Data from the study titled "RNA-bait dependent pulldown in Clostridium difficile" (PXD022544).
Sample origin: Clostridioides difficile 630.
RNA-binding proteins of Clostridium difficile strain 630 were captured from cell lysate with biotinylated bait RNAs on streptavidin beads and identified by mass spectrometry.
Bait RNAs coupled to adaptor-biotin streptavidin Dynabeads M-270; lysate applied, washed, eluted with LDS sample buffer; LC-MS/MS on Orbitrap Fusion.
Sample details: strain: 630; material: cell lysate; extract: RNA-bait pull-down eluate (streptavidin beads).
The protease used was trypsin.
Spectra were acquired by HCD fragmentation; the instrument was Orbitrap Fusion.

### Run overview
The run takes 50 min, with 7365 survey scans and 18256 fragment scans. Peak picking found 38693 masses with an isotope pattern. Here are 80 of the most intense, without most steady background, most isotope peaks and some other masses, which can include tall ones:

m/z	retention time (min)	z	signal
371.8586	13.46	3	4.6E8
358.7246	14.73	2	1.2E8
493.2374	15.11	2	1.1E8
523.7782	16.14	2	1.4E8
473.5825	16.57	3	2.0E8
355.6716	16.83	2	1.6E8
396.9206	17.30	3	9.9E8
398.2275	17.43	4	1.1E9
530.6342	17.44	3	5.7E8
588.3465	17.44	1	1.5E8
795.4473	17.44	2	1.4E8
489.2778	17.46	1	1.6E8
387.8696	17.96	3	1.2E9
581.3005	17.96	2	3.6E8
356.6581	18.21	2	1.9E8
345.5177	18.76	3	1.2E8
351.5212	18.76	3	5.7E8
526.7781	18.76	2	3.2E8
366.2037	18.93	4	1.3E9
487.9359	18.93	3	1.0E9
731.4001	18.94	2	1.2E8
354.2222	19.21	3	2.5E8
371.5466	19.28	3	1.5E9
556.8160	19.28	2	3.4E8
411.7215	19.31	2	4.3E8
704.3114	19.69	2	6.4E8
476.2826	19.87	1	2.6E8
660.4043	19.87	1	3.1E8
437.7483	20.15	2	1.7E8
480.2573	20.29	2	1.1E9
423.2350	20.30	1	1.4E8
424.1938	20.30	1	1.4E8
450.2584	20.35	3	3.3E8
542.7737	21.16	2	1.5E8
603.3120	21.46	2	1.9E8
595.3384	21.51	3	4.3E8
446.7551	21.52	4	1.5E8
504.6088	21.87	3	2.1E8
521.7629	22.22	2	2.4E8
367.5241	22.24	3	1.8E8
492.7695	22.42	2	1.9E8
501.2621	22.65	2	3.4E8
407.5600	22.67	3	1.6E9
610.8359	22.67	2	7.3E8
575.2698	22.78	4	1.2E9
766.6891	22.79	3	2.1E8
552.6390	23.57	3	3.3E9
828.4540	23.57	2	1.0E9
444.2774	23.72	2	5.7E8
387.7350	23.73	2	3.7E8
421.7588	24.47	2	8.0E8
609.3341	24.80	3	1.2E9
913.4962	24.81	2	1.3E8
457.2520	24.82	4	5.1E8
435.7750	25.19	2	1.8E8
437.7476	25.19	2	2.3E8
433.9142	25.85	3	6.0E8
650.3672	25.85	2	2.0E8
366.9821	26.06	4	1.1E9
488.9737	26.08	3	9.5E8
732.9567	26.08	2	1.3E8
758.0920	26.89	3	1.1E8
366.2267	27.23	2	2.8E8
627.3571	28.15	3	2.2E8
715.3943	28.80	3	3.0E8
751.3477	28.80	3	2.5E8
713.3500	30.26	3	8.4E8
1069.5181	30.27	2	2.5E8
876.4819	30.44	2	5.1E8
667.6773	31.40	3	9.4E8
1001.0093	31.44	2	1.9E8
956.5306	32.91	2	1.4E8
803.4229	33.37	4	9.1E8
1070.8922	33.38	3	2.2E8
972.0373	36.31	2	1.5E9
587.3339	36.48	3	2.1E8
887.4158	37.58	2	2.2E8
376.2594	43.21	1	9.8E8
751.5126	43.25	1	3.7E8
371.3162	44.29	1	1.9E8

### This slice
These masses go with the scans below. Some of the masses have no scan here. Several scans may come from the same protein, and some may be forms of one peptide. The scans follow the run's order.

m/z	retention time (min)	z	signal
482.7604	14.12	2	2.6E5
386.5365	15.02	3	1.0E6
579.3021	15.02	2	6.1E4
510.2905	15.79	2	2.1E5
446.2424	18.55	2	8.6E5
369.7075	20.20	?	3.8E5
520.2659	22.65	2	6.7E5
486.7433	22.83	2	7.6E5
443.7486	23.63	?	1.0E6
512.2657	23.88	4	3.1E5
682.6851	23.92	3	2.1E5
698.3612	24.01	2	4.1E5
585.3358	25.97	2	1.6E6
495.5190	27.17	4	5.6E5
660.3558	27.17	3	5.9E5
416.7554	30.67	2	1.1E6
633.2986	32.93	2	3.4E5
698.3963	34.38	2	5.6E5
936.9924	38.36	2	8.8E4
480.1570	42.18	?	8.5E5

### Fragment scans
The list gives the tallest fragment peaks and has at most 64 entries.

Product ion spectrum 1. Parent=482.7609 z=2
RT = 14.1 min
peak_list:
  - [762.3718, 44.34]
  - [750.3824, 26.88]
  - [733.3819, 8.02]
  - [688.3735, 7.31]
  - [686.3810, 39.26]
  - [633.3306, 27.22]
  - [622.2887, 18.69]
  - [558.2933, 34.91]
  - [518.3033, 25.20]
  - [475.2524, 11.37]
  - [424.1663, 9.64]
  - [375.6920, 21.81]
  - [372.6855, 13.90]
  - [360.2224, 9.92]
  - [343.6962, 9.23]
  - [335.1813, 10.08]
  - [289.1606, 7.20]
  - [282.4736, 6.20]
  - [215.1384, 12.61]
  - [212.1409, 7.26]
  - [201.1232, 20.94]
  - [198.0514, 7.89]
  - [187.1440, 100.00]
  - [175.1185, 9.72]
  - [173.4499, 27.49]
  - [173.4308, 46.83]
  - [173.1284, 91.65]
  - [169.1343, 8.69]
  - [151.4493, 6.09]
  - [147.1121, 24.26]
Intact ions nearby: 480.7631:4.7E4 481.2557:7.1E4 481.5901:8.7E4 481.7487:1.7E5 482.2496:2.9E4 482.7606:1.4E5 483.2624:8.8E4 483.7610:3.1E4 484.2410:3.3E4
Fragment assignments: y1 (147.1121) | a2 (187.1440) | b2 (215.1384) | y6-64^2+ (343.6962) | y3 (360.2224) | y6^2+ (375.6920) | y4 (475.2524) | y5 (622.2887) | y6-64 (686.3810) | y6 (750.3824)
Possible sequences:
1. TLKM[Oxidation]DNVK (almost certain)
Source protein: ATP-dependent RNA helicase CshA (CD630_07610, Q189V7)

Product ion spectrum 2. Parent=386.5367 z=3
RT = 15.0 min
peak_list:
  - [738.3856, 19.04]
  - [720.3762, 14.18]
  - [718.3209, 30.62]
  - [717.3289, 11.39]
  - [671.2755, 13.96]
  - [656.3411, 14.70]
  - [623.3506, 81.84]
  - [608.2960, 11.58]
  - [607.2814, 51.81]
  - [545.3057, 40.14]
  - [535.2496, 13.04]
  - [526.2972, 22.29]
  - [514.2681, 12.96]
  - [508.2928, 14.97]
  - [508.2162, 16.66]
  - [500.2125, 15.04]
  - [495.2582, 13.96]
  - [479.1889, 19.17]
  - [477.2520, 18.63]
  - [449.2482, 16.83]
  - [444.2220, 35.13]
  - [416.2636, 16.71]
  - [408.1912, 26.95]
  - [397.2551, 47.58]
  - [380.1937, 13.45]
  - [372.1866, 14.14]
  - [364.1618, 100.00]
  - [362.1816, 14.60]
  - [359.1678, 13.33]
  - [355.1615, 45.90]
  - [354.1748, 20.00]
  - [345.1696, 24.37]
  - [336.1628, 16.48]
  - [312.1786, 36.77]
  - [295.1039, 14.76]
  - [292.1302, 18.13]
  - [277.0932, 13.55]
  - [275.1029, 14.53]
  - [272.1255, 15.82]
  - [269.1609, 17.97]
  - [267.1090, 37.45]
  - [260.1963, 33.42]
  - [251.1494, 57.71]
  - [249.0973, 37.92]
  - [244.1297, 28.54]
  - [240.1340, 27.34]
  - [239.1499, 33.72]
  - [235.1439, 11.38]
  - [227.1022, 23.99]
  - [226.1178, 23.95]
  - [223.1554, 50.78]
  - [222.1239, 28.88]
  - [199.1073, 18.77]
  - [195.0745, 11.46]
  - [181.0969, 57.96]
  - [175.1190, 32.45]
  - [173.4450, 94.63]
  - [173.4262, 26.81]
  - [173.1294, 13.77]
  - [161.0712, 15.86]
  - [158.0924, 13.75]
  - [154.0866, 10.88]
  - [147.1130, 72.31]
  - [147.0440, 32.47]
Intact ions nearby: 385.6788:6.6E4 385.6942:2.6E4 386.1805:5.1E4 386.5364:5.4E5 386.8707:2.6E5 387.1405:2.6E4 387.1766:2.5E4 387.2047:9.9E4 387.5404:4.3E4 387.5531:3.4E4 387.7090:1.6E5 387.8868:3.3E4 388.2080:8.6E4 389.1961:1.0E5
Fragment assignments: y1 (147.1130) | y2 (260.1963) | b2-17 (275.1029) | b2 (292.1302) | y5^2+ (312.1786) | internal-EHI-18 (362.1816) | internal-PEH (364.1618) | internal-QKD (372.1866) | internal-EHI (380.1937) | y3 (397.2551) | internal-DPEH (479.1889) | y4 (526.2972) | b4 (535.2496) | y5 (623.3506)
Possible sequences:
1. YQKDPEHIK (almost certain)
Source protein: ATP-dependent RNA helicase CshA (CD630_07610, Q189V7)

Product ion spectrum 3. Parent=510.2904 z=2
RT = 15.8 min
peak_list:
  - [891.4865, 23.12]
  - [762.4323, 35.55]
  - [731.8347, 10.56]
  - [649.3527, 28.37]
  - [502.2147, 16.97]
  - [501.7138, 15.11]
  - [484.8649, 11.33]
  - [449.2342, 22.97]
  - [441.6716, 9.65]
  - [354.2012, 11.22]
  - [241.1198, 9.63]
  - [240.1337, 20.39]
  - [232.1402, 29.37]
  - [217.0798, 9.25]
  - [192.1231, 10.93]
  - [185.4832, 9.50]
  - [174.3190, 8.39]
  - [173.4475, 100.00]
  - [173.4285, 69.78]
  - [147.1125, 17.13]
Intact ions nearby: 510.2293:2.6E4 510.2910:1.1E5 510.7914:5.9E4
Fragment assignments: y1 (147.1125) | b2-18 (240.1337) | b2-17 (241.1198) | b3-17 (354.2012) | y4 (449.2342) | y6 (649.3527) | y7 (762.4323) | y8 (891.4865)
Possible sequences:
1. KELTVSNTK (almost certain)
Source protein: ATP-dependent RNA helicase CshA (CD630_07610, Q189V7)

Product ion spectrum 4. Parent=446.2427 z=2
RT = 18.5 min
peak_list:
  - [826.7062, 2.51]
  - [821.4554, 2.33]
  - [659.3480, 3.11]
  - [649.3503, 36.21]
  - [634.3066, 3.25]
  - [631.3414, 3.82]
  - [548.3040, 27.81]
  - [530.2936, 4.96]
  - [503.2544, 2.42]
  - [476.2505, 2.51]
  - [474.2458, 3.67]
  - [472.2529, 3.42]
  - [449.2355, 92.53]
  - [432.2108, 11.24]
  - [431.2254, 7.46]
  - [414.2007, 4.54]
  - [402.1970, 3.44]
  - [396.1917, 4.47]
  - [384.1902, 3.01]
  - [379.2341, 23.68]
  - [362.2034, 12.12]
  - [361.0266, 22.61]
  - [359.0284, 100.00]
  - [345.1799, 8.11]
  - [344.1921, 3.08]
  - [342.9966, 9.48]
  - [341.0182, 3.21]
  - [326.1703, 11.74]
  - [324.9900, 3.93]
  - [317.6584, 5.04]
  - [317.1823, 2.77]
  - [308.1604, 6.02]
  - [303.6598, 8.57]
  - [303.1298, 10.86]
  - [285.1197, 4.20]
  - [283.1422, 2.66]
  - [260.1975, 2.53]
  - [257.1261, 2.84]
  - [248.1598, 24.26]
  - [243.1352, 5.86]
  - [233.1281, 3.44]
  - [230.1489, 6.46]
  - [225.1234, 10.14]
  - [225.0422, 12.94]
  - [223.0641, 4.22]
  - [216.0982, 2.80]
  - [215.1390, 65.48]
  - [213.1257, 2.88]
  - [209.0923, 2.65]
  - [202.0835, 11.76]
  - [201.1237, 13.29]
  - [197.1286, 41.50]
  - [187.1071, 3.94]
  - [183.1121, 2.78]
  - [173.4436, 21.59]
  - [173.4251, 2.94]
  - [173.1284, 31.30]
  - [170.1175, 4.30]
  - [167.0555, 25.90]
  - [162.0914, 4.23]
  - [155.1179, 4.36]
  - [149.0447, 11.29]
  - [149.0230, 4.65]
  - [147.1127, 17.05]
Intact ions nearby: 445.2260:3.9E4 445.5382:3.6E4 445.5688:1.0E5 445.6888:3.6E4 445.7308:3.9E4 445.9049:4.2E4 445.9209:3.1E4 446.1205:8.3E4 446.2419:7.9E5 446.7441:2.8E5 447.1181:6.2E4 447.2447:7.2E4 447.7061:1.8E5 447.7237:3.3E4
Against scan 3, the neutral mass is about 128.10 Da lighter. Recurring here: that scan's y1, y4 and y6.
Fragment assignments: y1 (147.1127) | internal-TV-28 (173.1284) | internal-TV-18 (183.1121) | internal-VS (187.1071) | internal-TV (201.1237) | internal-SN (202.0835) | a2 (215.1390) | internal-NT (216.0982) | y4^2+ (225.1234) | y2-18 (230.1489) | b2 (243.1352) | y2 (248.1598) | internal-SNT-18 (285.1197) | internal-SNT (303.1298) | b3-18 (326.1703) | y3-18 (344.1921) | y3-17 (345.1799) | y3 (362.2034) | internal-TVSN (402.1970) | y4-18 (431.2254) | y4-17 (432.2108) | y4 (449.2355) | y5-18 (530.2936) | y5 (548.3040) | y6-18 (631.3414) | y6 (649.3503)
Possible sequences:
1. ELTVSNTK (almost certain)
Source protein: ATP-dependent RNA helicase CshA (CD630_07610, Q189V7)

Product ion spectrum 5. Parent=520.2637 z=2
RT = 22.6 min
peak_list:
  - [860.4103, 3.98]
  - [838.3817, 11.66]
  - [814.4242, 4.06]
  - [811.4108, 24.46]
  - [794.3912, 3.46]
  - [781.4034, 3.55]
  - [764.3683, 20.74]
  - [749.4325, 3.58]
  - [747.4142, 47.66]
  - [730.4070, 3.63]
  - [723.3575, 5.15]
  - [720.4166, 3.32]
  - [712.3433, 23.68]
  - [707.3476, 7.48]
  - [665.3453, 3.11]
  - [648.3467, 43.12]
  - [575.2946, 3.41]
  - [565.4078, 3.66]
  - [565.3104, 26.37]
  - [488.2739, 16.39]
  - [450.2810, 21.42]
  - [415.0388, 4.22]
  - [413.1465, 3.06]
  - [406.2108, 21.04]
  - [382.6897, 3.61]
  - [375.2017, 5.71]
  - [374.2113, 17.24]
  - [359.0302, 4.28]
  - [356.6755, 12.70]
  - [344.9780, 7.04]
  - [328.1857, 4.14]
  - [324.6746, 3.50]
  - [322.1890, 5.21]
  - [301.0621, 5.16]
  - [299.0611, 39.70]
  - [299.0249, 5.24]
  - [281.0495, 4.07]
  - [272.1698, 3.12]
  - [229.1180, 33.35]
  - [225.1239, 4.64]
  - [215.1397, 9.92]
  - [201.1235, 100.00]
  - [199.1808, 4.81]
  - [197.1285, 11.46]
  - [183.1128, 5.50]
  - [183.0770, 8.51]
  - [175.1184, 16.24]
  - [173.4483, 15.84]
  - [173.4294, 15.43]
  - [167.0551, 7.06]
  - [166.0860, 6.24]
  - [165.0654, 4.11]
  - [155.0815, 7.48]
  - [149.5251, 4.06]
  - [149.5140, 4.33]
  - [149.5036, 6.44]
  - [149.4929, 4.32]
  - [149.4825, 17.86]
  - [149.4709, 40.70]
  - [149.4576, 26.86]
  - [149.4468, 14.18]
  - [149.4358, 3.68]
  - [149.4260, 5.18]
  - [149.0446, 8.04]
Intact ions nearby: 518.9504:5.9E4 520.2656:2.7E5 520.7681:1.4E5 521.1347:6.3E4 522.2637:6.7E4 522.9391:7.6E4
Fragment assignments: y1 (175.1184) | a2 (201.1235) | b2 (229.1180) | y2 (322.1890) | y5-64^2+ (324.6746) | b3 (328.1857) | y5^2+ (356.6755) | y6-64^2+ (374.2113) | y6^2+ (406.2108) | y3 (450.2810) | y4 (565.3104) | y5-64 (648.3467) | y5 (712.3433) | y6-64 (747.4142) | y6-17 (794.3912) | y6 (811.4108)
Possible sequences:
1. DIVM[Oxidation]DKFR (almost certain)
Source protein: ATP-dependent RNA helicase CshA (CD630_07610, Q189V7)

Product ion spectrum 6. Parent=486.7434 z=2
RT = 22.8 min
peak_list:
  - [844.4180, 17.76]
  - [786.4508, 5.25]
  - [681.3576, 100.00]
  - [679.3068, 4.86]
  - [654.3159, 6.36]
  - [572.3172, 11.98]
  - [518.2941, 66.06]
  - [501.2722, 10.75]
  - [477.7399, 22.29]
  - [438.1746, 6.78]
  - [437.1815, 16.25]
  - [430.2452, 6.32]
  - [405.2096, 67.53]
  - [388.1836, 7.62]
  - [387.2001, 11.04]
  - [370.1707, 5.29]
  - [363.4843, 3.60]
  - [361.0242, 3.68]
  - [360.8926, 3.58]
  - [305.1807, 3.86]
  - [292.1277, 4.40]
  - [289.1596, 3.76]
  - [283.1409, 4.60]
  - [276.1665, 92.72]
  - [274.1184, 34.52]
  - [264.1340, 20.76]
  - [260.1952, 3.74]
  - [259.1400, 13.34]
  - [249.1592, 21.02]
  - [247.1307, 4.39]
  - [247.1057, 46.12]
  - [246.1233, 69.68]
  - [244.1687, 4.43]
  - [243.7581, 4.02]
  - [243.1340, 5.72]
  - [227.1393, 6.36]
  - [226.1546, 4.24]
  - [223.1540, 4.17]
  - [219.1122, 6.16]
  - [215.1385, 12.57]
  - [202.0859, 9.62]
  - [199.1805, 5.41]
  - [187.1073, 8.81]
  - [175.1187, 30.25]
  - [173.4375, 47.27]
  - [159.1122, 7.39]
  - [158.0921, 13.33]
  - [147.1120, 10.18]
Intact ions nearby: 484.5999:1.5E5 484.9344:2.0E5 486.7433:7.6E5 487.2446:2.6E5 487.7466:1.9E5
Fragment assignments: y1-17 (158.0921) | y1 (175.1187) | internal-IE-28 (215.1385) | internal-IE (243.1340) | y2-17 (259.1400) | a2 (264.1340) | b2-18 (274.1184) | y2 (276.1665) | b2 (292.1277) | y3-18 (387.2001) | y3-17 (388.1836) | y3 (405.2096) | b3-18 (437.1815) | parent-18^2+ (477.7399) | y4-17 (501.2722) | y4 (518.2941) | b5-18 (679.3068) | y5 (681.3576) | y6 (844.4180)
Possible sequences:
1. QYYIETR (almost certain)
Source protein: ATP-dependent RNA helicase CshA (CD630_07610, Q189V7)

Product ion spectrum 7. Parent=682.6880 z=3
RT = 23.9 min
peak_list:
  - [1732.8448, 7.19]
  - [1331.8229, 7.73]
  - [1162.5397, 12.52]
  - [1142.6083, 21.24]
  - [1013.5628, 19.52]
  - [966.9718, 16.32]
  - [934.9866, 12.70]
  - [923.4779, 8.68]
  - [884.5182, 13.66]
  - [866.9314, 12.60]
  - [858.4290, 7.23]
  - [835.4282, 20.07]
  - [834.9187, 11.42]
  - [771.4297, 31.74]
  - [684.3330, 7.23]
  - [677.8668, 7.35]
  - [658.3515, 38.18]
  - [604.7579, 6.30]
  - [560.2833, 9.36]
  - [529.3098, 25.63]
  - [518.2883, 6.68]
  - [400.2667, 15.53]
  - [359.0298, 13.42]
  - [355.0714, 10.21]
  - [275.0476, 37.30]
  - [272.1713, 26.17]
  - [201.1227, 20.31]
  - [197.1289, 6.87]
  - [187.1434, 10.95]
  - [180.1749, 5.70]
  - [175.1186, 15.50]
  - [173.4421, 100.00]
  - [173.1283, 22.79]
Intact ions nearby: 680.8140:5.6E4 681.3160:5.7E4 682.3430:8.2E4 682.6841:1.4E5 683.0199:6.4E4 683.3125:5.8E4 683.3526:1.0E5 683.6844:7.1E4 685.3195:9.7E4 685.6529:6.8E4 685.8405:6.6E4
Fragment assignments: a2 (173.1283) | y1 (175.1186) | b2 (201.1227) | y2 (272.1713) | y3 (400.2667) | y4 (529.3098) | y5 (658.3515) | y6 (771.4297) | y14^2+ (866.9314) | y7 (884.5182) | y15^2+ (923.4779) | y16-64^2+ (934.9866) | y16^2+ (966.9718) | y8 (1013.5628) | y9 (1142.6083) | b10 (1162.5397) | y14 (1732.8448)
Possible sequences:
1. LSLGEEM[Oxidation]KEEIIEEKPR (almost certain)
Source protein: ATP-dependent RNA helicase CshA (CD630_07610, Q189V7)

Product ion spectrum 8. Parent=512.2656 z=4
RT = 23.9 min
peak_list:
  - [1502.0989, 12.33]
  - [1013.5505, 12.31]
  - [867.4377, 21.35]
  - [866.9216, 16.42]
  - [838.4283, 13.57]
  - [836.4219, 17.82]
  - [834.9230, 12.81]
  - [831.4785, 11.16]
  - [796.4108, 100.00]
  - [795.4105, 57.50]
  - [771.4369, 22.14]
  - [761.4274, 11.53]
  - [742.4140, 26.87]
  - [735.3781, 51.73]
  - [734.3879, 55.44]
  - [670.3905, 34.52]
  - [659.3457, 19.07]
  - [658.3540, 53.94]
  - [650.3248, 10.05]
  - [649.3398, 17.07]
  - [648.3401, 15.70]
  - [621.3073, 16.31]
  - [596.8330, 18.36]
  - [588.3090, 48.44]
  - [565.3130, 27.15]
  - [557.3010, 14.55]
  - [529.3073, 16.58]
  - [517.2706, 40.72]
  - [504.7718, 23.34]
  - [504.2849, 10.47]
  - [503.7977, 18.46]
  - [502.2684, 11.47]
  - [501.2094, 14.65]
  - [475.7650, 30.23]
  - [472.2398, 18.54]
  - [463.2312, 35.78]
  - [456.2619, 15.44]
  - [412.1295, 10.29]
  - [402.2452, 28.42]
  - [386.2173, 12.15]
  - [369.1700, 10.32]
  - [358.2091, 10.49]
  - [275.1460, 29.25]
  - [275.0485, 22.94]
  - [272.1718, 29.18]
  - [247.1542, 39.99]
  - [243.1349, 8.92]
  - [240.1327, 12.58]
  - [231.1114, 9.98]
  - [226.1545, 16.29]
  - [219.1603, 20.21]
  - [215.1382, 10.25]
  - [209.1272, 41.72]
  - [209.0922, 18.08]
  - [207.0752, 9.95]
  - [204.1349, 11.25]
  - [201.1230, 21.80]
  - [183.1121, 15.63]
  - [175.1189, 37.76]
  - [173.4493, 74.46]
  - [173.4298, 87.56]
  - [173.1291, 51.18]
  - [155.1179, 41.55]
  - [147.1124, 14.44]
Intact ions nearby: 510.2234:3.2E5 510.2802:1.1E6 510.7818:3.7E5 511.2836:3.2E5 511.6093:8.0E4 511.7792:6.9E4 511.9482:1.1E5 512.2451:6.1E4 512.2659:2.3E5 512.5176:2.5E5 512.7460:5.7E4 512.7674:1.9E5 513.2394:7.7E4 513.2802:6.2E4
The same neutral mass as scan 7, in a different charge state and at about the same time. Recurring here: scan 7's b2, y1, y2, y4, y5, y6, y8 and y14^2+.
Fragment assignments: a2 (173.1291) | y1 (175.1189) | b2-18 (183.1121) | b2 (201.1230) | y2 (272.1718) | y6^2+ (386.2173) | y4 (529.3073) | y5 (658.3540) | y6 (771.4369) | y14-64^2+ (834.9230) | y14^2+ (866.9216) | y8 (1013.5505)
Possible sequences:
1. LSLGEEM[Oxidation]KEEIIEEKPR (almost certain)
Source protein: ATP-dependent RNA helicase CshA (CD630_07610, Q189V7)

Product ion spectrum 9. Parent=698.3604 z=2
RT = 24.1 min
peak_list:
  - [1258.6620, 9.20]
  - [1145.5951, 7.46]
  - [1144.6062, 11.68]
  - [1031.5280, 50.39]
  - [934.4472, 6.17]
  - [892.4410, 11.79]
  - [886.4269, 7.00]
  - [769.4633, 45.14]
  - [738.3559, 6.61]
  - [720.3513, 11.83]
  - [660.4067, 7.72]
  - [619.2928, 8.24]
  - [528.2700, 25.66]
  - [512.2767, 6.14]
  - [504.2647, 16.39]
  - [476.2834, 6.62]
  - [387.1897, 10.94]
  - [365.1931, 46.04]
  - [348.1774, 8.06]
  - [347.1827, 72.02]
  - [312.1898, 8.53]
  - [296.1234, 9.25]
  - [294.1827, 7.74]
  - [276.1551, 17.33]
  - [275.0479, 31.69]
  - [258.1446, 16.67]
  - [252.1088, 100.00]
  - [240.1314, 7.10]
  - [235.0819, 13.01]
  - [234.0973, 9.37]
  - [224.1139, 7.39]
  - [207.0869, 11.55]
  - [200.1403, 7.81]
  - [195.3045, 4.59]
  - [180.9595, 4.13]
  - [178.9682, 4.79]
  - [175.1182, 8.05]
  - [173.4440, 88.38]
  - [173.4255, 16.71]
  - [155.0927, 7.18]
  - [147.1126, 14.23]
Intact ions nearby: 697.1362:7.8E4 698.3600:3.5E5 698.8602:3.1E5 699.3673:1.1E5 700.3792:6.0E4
Fragment assignments: y1 (147.1126) | a2 (224.1139) | b2-18 (234.0973) | b2-17 (235.0819) | b2 (252.1088) | y2-18 (258.1446) | y2 (276.1551) | internal-IPT-18 (294.1827) | internal-IPT (312.1898) | b3-18 (347.1827) | b3 (365.1931) | y3-18 (387.1897) | y4 (504.2647) | internal-PTITD (528.2700) | y5 (619.2928) | b8 (892.4410) | y9 (1031.5280) | y10 (1144.6062) | y11 (1258.6620)
Possible sequences:
1. HNIPTITDVEEK (almost certain)
Source protein: ATP-dependent RNA helicase CshA (CD630_07610, Q189V7)

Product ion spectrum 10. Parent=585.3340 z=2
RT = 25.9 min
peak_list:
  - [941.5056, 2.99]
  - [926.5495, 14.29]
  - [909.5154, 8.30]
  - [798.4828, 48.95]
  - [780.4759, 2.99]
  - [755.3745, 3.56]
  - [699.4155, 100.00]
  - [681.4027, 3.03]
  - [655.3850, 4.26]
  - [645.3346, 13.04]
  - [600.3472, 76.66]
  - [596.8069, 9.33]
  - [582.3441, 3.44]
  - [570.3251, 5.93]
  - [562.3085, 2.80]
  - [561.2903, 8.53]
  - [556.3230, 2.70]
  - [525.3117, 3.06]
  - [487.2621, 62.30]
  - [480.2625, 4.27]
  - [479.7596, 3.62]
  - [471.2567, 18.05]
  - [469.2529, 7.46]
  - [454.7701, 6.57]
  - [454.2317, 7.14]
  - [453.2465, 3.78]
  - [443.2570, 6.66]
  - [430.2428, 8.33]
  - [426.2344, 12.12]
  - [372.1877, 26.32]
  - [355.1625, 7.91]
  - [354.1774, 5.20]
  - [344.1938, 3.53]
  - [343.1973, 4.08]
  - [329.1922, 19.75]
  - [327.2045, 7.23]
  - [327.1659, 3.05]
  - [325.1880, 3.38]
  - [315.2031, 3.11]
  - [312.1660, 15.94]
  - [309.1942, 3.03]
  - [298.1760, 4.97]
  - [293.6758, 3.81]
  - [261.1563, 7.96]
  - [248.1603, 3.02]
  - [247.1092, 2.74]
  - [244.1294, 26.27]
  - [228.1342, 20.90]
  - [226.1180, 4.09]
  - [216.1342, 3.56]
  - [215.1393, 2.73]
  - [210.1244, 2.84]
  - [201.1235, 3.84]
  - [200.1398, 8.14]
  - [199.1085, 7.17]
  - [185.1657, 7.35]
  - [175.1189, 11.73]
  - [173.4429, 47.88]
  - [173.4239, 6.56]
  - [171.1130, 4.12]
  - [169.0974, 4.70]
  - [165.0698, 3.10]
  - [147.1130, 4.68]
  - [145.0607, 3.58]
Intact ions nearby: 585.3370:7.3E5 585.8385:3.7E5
Fragment assignments: b2 (145.0607) | internal-IG (171.1130) | y1 (175.1189) | internal-TP (199.1085) | internal-VQ-28 (200.1398) | a3 (216.1342) | b3-18 (226.1180) | internal-VQ (228.1342) | b3 (244.1294) | y3-17 (312.1660) | internal-VQV (327.2045) | y3 (329.1922) | a4 (344.1938) | b4-18 (354.1774) | b4-17 (355.1625) | b4 (372.1877) | y4 (430.2428) | b5-18 (453.2465) | b5-17 (454.2317) | y9-18^2+ (454.7701) | y5-18 (469.2529) | b5 (471.2567) | y5 (487.2621) | b6 (570.3251) | y6 (600.3472) | y7-18 (681.4027) | y7 (699.4155) | y8-18 (780.4759) | y8 (798.4828) | y9-17 (909.5154) | y9 (926.5495)
Possible sequences:
1. SGVQVVIGTPGR (almost certain)
Source protein: ATP-dependent RNA helicase CshA (CD630_07610, Q189V7)

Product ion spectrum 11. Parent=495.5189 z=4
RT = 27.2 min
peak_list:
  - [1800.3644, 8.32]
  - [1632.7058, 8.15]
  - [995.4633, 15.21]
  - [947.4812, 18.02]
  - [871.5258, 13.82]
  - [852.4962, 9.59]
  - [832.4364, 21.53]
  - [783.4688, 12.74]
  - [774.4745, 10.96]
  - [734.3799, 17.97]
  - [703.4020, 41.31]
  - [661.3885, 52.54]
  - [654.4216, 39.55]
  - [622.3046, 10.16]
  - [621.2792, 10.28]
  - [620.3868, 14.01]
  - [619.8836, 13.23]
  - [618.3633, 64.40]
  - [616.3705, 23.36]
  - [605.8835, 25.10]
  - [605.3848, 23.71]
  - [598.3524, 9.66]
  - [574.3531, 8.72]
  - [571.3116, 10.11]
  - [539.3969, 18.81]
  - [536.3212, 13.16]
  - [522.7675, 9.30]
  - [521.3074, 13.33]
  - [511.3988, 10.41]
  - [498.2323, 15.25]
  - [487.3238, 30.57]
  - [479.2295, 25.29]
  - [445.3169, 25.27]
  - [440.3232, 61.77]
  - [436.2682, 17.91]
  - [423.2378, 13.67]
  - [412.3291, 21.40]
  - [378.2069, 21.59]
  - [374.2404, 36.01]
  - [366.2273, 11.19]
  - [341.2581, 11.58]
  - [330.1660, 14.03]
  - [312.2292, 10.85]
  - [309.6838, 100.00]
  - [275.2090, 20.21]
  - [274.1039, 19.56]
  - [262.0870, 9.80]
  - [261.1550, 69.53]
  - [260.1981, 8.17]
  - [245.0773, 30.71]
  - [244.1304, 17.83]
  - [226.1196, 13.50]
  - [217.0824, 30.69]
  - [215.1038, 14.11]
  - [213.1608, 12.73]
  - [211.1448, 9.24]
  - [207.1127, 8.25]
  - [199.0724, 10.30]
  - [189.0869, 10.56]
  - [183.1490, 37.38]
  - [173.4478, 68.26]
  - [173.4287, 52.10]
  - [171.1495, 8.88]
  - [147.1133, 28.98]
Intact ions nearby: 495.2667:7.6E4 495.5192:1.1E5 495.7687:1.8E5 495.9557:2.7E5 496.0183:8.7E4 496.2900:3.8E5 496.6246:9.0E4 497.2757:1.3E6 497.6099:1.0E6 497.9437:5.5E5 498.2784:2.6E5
Fragment assignments: y1 (147.1133) | b2 (262.0870) | y2 (275.2090) | y8^2+ (436.2682) | y4 (445.3169) | b8^2+ (498.2323) | y5 (574.3531) | y6 (661.3885) | y7 (774.4745) | y8 (871.5258) | b8 (995.4633)
Possible sequences:
1. M[Oxidation]NITKFEDLPISEGIKK (almost certain)
Source protein: ATP-dependent RNA helicase CshA (CD630_07610, Q189V7)

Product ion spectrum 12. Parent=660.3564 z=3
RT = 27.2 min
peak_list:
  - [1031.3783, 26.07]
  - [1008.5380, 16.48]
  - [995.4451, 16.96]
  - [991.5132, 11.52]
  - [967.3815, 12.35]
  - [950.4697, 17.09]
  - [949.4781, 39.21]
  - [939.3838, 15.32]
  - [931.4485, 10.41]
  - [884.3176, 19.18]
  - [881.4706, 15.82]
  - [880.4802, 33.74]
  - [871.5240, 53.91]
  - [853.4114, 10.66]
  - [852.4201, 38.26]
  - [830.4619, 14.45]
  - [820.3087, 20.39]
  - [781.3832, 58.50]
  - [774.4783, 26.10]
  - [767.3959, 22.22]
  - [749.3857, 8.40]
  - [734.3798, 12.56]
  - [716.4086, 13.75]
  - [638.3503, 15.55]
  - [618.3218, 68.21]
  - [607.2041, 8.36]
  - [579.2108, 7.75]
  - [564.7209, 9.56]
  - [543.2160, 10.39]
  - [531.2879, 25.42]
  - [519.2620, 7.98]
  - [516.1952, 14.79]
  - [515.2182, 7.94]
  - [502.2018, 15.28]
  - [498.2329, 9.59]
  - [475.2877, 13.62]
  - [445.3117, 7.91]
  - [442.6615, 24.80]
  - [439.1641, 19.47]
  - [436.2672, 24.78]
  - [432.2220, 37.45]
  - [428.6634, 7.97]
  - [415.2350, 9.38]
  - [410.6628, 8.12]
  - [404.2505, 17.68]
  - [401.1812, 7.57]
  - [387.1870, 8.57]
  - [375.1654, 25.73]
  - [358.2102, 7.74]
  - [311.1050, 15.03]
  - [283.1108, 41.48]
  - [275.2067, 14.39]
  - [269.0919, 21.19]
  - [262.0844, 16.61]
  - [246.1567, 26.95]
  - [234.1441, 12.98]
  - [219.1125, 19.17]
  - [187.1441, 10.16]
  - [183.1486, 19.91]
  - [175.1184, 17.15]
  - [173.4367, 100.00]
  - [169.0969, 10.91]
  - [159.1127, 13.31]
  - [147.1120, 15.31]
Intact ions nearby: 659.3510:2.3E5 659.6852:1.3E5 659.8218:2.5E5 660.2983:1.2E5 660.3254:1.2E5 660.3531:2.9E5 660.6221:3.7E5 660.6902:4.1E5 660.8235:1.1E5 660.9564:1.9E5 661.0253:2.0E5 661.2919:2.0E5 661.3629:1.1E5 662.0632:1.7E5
The same neutral mass as scan 11, in a different charge state and at about the same time. Recurring here: scan 11's b8, b8^2+, y1, y2, y4, y7, y8 and y8^2+.
Fragment assignments: y1 (147.1120) | b2 (262.0844) | y2 (275.2067) | b3 (375.1654) | y8^2+ (436.2672) | y4 (445.3117) | b8^2+ (498.2329) | y7 (774.4783) | y8 (871.5240) | b8-64 (931.4485) | b8 (995.4451)
Possible sequences:
1. M[Oxidation]NITKFEDLPISEGIKK (almost certain)
Source protein: ATP-dependent RNA helicase CshA (CD630_07610, Q189V7)

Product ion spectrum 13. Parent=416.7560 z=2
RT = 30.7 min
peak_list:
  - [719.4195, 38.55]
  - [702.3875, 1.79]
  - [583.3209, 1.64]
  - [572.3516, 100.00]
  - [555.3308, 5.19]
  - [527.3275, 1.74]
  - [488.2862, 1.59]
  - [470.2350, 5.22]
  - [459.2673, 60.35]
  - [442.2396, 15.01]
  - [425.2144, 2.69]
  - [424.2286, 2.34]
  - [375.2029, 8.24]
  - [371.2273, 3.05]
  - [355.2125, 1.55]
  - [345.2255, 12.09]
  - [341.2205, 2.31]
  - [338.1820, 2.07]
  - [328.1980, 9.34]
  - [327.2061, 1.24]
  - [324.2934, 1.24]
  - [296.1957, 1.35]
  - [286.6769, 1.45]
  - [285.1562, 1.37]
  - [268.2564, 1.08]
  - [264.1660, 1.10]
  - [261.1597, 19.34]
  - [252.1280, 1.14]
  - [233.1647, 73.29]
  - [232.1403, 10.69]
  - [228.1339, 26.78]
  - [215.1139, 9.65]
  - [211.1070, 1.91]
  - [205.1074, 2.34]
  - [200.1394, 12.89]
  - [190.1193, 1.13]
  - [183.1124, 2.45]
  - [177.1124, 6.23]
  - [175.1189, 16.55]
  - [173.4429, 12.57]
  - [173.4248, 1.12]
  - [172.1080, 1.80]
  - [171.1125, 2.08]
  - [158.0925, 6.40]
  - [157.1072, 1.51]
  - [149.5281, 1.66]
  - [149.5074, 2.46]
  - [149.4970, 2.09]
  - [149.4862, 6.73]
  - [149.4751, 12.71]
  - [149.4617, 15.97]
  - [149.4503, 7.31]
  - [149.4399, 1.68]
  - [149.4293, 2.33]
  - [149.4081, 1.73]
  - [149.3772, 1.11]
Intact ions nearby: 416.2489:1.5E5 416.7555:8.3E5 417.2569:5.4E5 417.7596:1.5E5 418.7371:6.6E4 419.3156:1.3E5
Fragment assignments: y1-18 (157.1072) | y1-17 (158.0925) | internal-IG (171.1125) | y1 (175.1189) | internal-IN-28 (200.1394) | y2-17 (215.1139) | internal-IN (228.1339) | y2 (232.1403) | a2 (233.1647) | b2 (261.1597) | internal-NIG (285.1562) | y5^2+ (286.6769) | y3-17 (328.1980) | internal-INI (341.2205) | y3 (345.2255) | internal-FIN (375.2029) | y4-17 (442.2396) | y4 (459.2673) | b4 (488.2862) | y5 (572.3516) | y6-17 (702.3875) | y6 (719.4195)
Possible sequences:
1. LFINIGR (almost certain)
Source protein: ATP-dependent RNA helicase CshA (CD630_07610, Q189V7)

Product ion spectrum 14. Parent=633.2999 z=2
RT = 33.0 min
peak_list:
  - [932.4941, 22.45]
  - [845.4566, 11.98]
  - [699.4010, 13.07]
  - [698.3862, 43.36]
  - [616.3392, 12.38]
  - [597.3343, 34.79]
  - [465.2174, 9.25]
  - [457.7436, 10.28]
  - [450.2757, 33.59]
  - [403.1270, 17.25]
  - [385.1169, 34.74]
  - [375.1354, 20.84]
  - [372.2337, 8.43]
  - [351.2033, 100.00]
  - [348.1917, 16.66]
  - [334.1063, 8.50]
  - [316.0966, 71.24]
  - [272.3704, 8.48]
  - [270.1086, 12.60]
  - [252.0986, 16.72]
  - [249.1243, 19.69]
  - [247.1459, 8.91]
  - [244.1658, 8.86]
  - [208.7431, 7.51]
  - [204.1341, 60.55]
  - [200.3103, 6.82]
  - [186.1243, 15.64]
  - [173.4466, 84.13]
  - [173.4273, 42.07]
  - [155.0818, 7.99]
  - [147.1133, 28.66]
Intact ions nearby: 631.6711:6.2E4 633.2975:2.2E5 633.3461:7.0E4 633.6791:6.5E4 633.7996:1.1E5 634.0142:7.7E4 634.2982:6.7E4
Fragment assignments: y1 (147.1133) | y2-18 (186.1243) | y2 (204.1341) | internal-FV (247.1459) | internal-FT (249.1243) | b3-64 (270.1086) | b3-18 (316.0966) | b3 (334.1063) | internal-TFV (348.1917) | y3 (351.2033) | b4-18 (403.1270) | y4 (450.2757) | y8-18^2+ (457.7436) | y5 (597.3343) | y6 (698.3862) | y7 (845.4566) | y8 (932.4941)
Possible sequences:
1. EGM[Oxidation]SFTFVFGK (almost certain)
Source protein: ATP-dependent RNA helicase CshA (CD630_07610, Q189V7)

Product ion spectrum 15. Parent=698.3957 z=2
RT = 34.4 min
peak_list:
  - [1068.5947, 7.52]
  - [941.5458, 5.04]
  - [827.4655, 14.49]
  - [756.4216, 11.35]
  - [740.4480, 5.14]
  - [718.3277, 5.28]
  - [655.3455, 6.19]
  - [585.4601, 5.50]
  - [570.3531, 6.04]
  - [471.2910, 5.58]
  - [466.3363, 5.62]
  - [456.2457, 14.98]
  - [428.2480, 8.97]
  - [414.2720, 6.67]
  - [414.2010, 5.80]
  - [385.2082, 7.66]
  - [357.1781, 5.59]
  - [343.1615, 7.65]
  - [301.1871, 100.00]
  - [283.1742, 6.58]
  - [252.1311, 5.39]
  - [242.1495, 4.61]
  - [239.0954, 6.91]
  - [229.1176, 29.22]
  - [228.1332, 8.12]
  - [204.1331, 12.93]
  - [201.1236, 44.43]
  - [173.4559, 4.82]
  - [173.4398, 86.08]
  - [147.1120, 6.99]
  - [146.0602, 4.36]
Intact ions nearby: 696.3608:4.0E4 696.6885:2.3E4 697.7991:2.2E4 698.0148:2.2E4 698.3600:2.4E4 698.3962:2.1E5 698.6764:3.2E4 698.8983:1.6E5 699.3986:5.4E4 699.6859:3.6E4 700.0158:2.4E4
Fragment assignments: y1 (147.1120) | a2 (201.1236) | y2 (204.1331) | internal-VGA (228.1332) | b2 (229.1176) | internal-GAI (242.1495) | y3-18 (283.1742) | y3 (301.1871) | internal-GEVG (343.1615) | internal-AGEV (357.1781) | b4 (385.2082) | y4 (414.2720) | a5 (428.2480) | b5 (456.2457) | y5 (471.2910) | y6 (570.3531) | y8 (756.4216) | y9 (827.4655) | y12 (1068.5947)
Possible sequences:
1. DIVGAIAGEVGIPGK (almost certain)
Source protein: ATP-dependent RNA helicase CshA (CD630_07610, Q189V7)

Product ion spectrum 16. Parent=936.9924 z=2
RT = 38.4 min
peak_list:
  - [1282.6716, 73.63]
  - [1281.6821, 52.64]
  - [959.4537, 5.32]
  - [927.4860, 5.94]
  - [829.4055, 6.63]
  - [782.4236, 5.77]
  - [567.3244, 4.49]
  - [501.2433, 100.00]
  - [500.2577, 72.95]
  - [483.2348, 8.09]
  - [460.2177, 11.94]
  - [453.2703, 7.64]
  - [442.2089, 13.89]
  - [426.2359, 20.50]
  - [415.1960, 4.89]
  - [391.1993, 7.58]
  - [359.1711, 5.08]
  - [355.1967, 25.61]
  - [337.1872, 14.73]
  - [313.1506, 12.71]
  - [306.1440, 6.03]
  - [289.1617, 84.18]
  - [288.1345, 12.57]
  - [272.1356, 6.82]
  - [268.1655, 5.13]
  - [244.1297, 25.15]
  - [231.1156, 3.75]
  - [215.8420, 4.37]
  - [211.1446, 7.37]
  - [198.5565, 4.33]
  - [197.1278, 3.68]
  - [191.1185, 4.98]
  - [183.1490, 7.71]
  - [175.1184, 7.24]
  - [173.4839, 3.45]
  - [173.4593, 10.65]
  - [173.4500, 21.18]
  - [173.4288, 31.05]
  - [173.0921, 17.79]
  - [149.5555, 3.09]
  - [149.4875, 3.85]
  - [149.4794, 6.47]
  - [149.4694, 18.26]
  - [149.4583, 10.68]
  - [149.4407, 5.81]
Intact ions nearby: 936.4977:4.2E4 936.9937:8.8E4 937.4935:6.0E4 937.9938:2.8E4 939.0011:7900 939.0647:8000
Fragment assignments: b2 (173.0921) | y1 (175.1184) | internal-IP-28 (183.1490) | internal-IP (211.1446) | b3 (244.1297) | y2-17 (272.1356) | internal-AFS-18 (288.1345) | y2 (289.1617) | internal-AFS (306.1440) | b4 (391.1993) | internal-PILE (453.2703) | b5-18 (460.2177) | y4-18 (483.2348) | y4 (501.2433) | y8 (959.4537) | y11 (1282.6716)
Possible sequences:
1. TAAFSIPILETIDPN[Deamidated]NR (highly likely)
Source protein: ATP-dependent RNA helicase CshA (CD630_07610, Q189V7)

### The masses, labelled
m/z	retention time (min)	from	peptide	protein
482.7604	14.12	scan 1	TLKM[Oxidation]DNVK	ATP-dependent RNA helicase CshA (Q189V7)
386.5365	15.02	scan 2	YQKDPEHIK	ATP-dependent RNA helicase CshA (Q189V7)
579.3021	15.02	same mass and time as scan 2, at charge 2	YQKDPEHIK	ATP-dependent RNA helicase CshA (Q189V7)
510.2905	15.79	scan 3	KELTVSNTK	ATP-dependent RNA helicase CshA (Q189V7)
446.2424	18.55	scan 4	ELTVSNTK	ATP-dependent RNA helicase CshA (Q189V7)
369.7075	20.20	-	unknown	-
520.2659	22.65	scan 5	DIVM[Oxidation]DKFR	ATP-dependent RNA helicase CshA (Q189V7)
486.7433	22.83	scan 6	QYYIETR	ATP-dependent RNA helicase CshA (Q189V7)
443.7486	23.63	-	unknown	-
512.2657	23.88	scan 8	LSLGEEM[Oxidation]KEEIIEEKPR	ATP-dependent RNA helicase CshA (Q189V7)
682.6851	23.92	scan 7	LSLGEEM[Oxidation]KEEIIEEKPR	ATP-dependent RNA helicase CshA (Q189V7)
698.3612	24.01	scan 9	HNIPTITDVEEK	ATP-dependent RNA helicase CshA (Q189V7)
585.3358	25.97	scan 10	SGVQVVIGTPGR	ATP-dependent RNA helicase CshA (Q189V7)
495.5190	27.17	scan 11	M[Oxidation]NITKFEDLPISEGIKK	ATP-dependent RNA helicase CshA (Q189V7)
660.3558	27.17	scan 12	M[Oxidation]NITKFEDLPISEGIKK	ATP-dependent RNA helicase CshA (Q189V7)
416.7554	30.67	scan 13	LFINIGR	ATP-dependent RNA helicase CshA (Q189V7)
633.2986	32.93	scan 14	EGM[Oxidation]SFTFVFGK	ATP-dependent RNA helicase CshA (Q189V7)
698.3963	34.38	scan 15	DIVGAIAGEVGIPGK	ATP-dependent RNA helicase CshA (Q189V7)
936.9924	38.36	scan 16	TAAFSIPILETIDPN[Deamidated]NR	ATP-dependent RNA helicase CshA (Q189V7)
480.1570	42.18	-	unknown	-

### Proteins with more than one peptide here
- Scans 1, 2, 3, 4, 5, 6, 7, 8, 9, 10, 11, 12, 13, 14, 15 and 16: 14 peptides of ATP-dependent RNA helicase CshA (CD630_07610, Q189V7). These scans cover residues 1-17, 55-71, 122-133, 142-149, 199-207, 211-226, 283-290, 340-350, 369-380, 426-442, 461-467 and 475-489 of its 537 residues.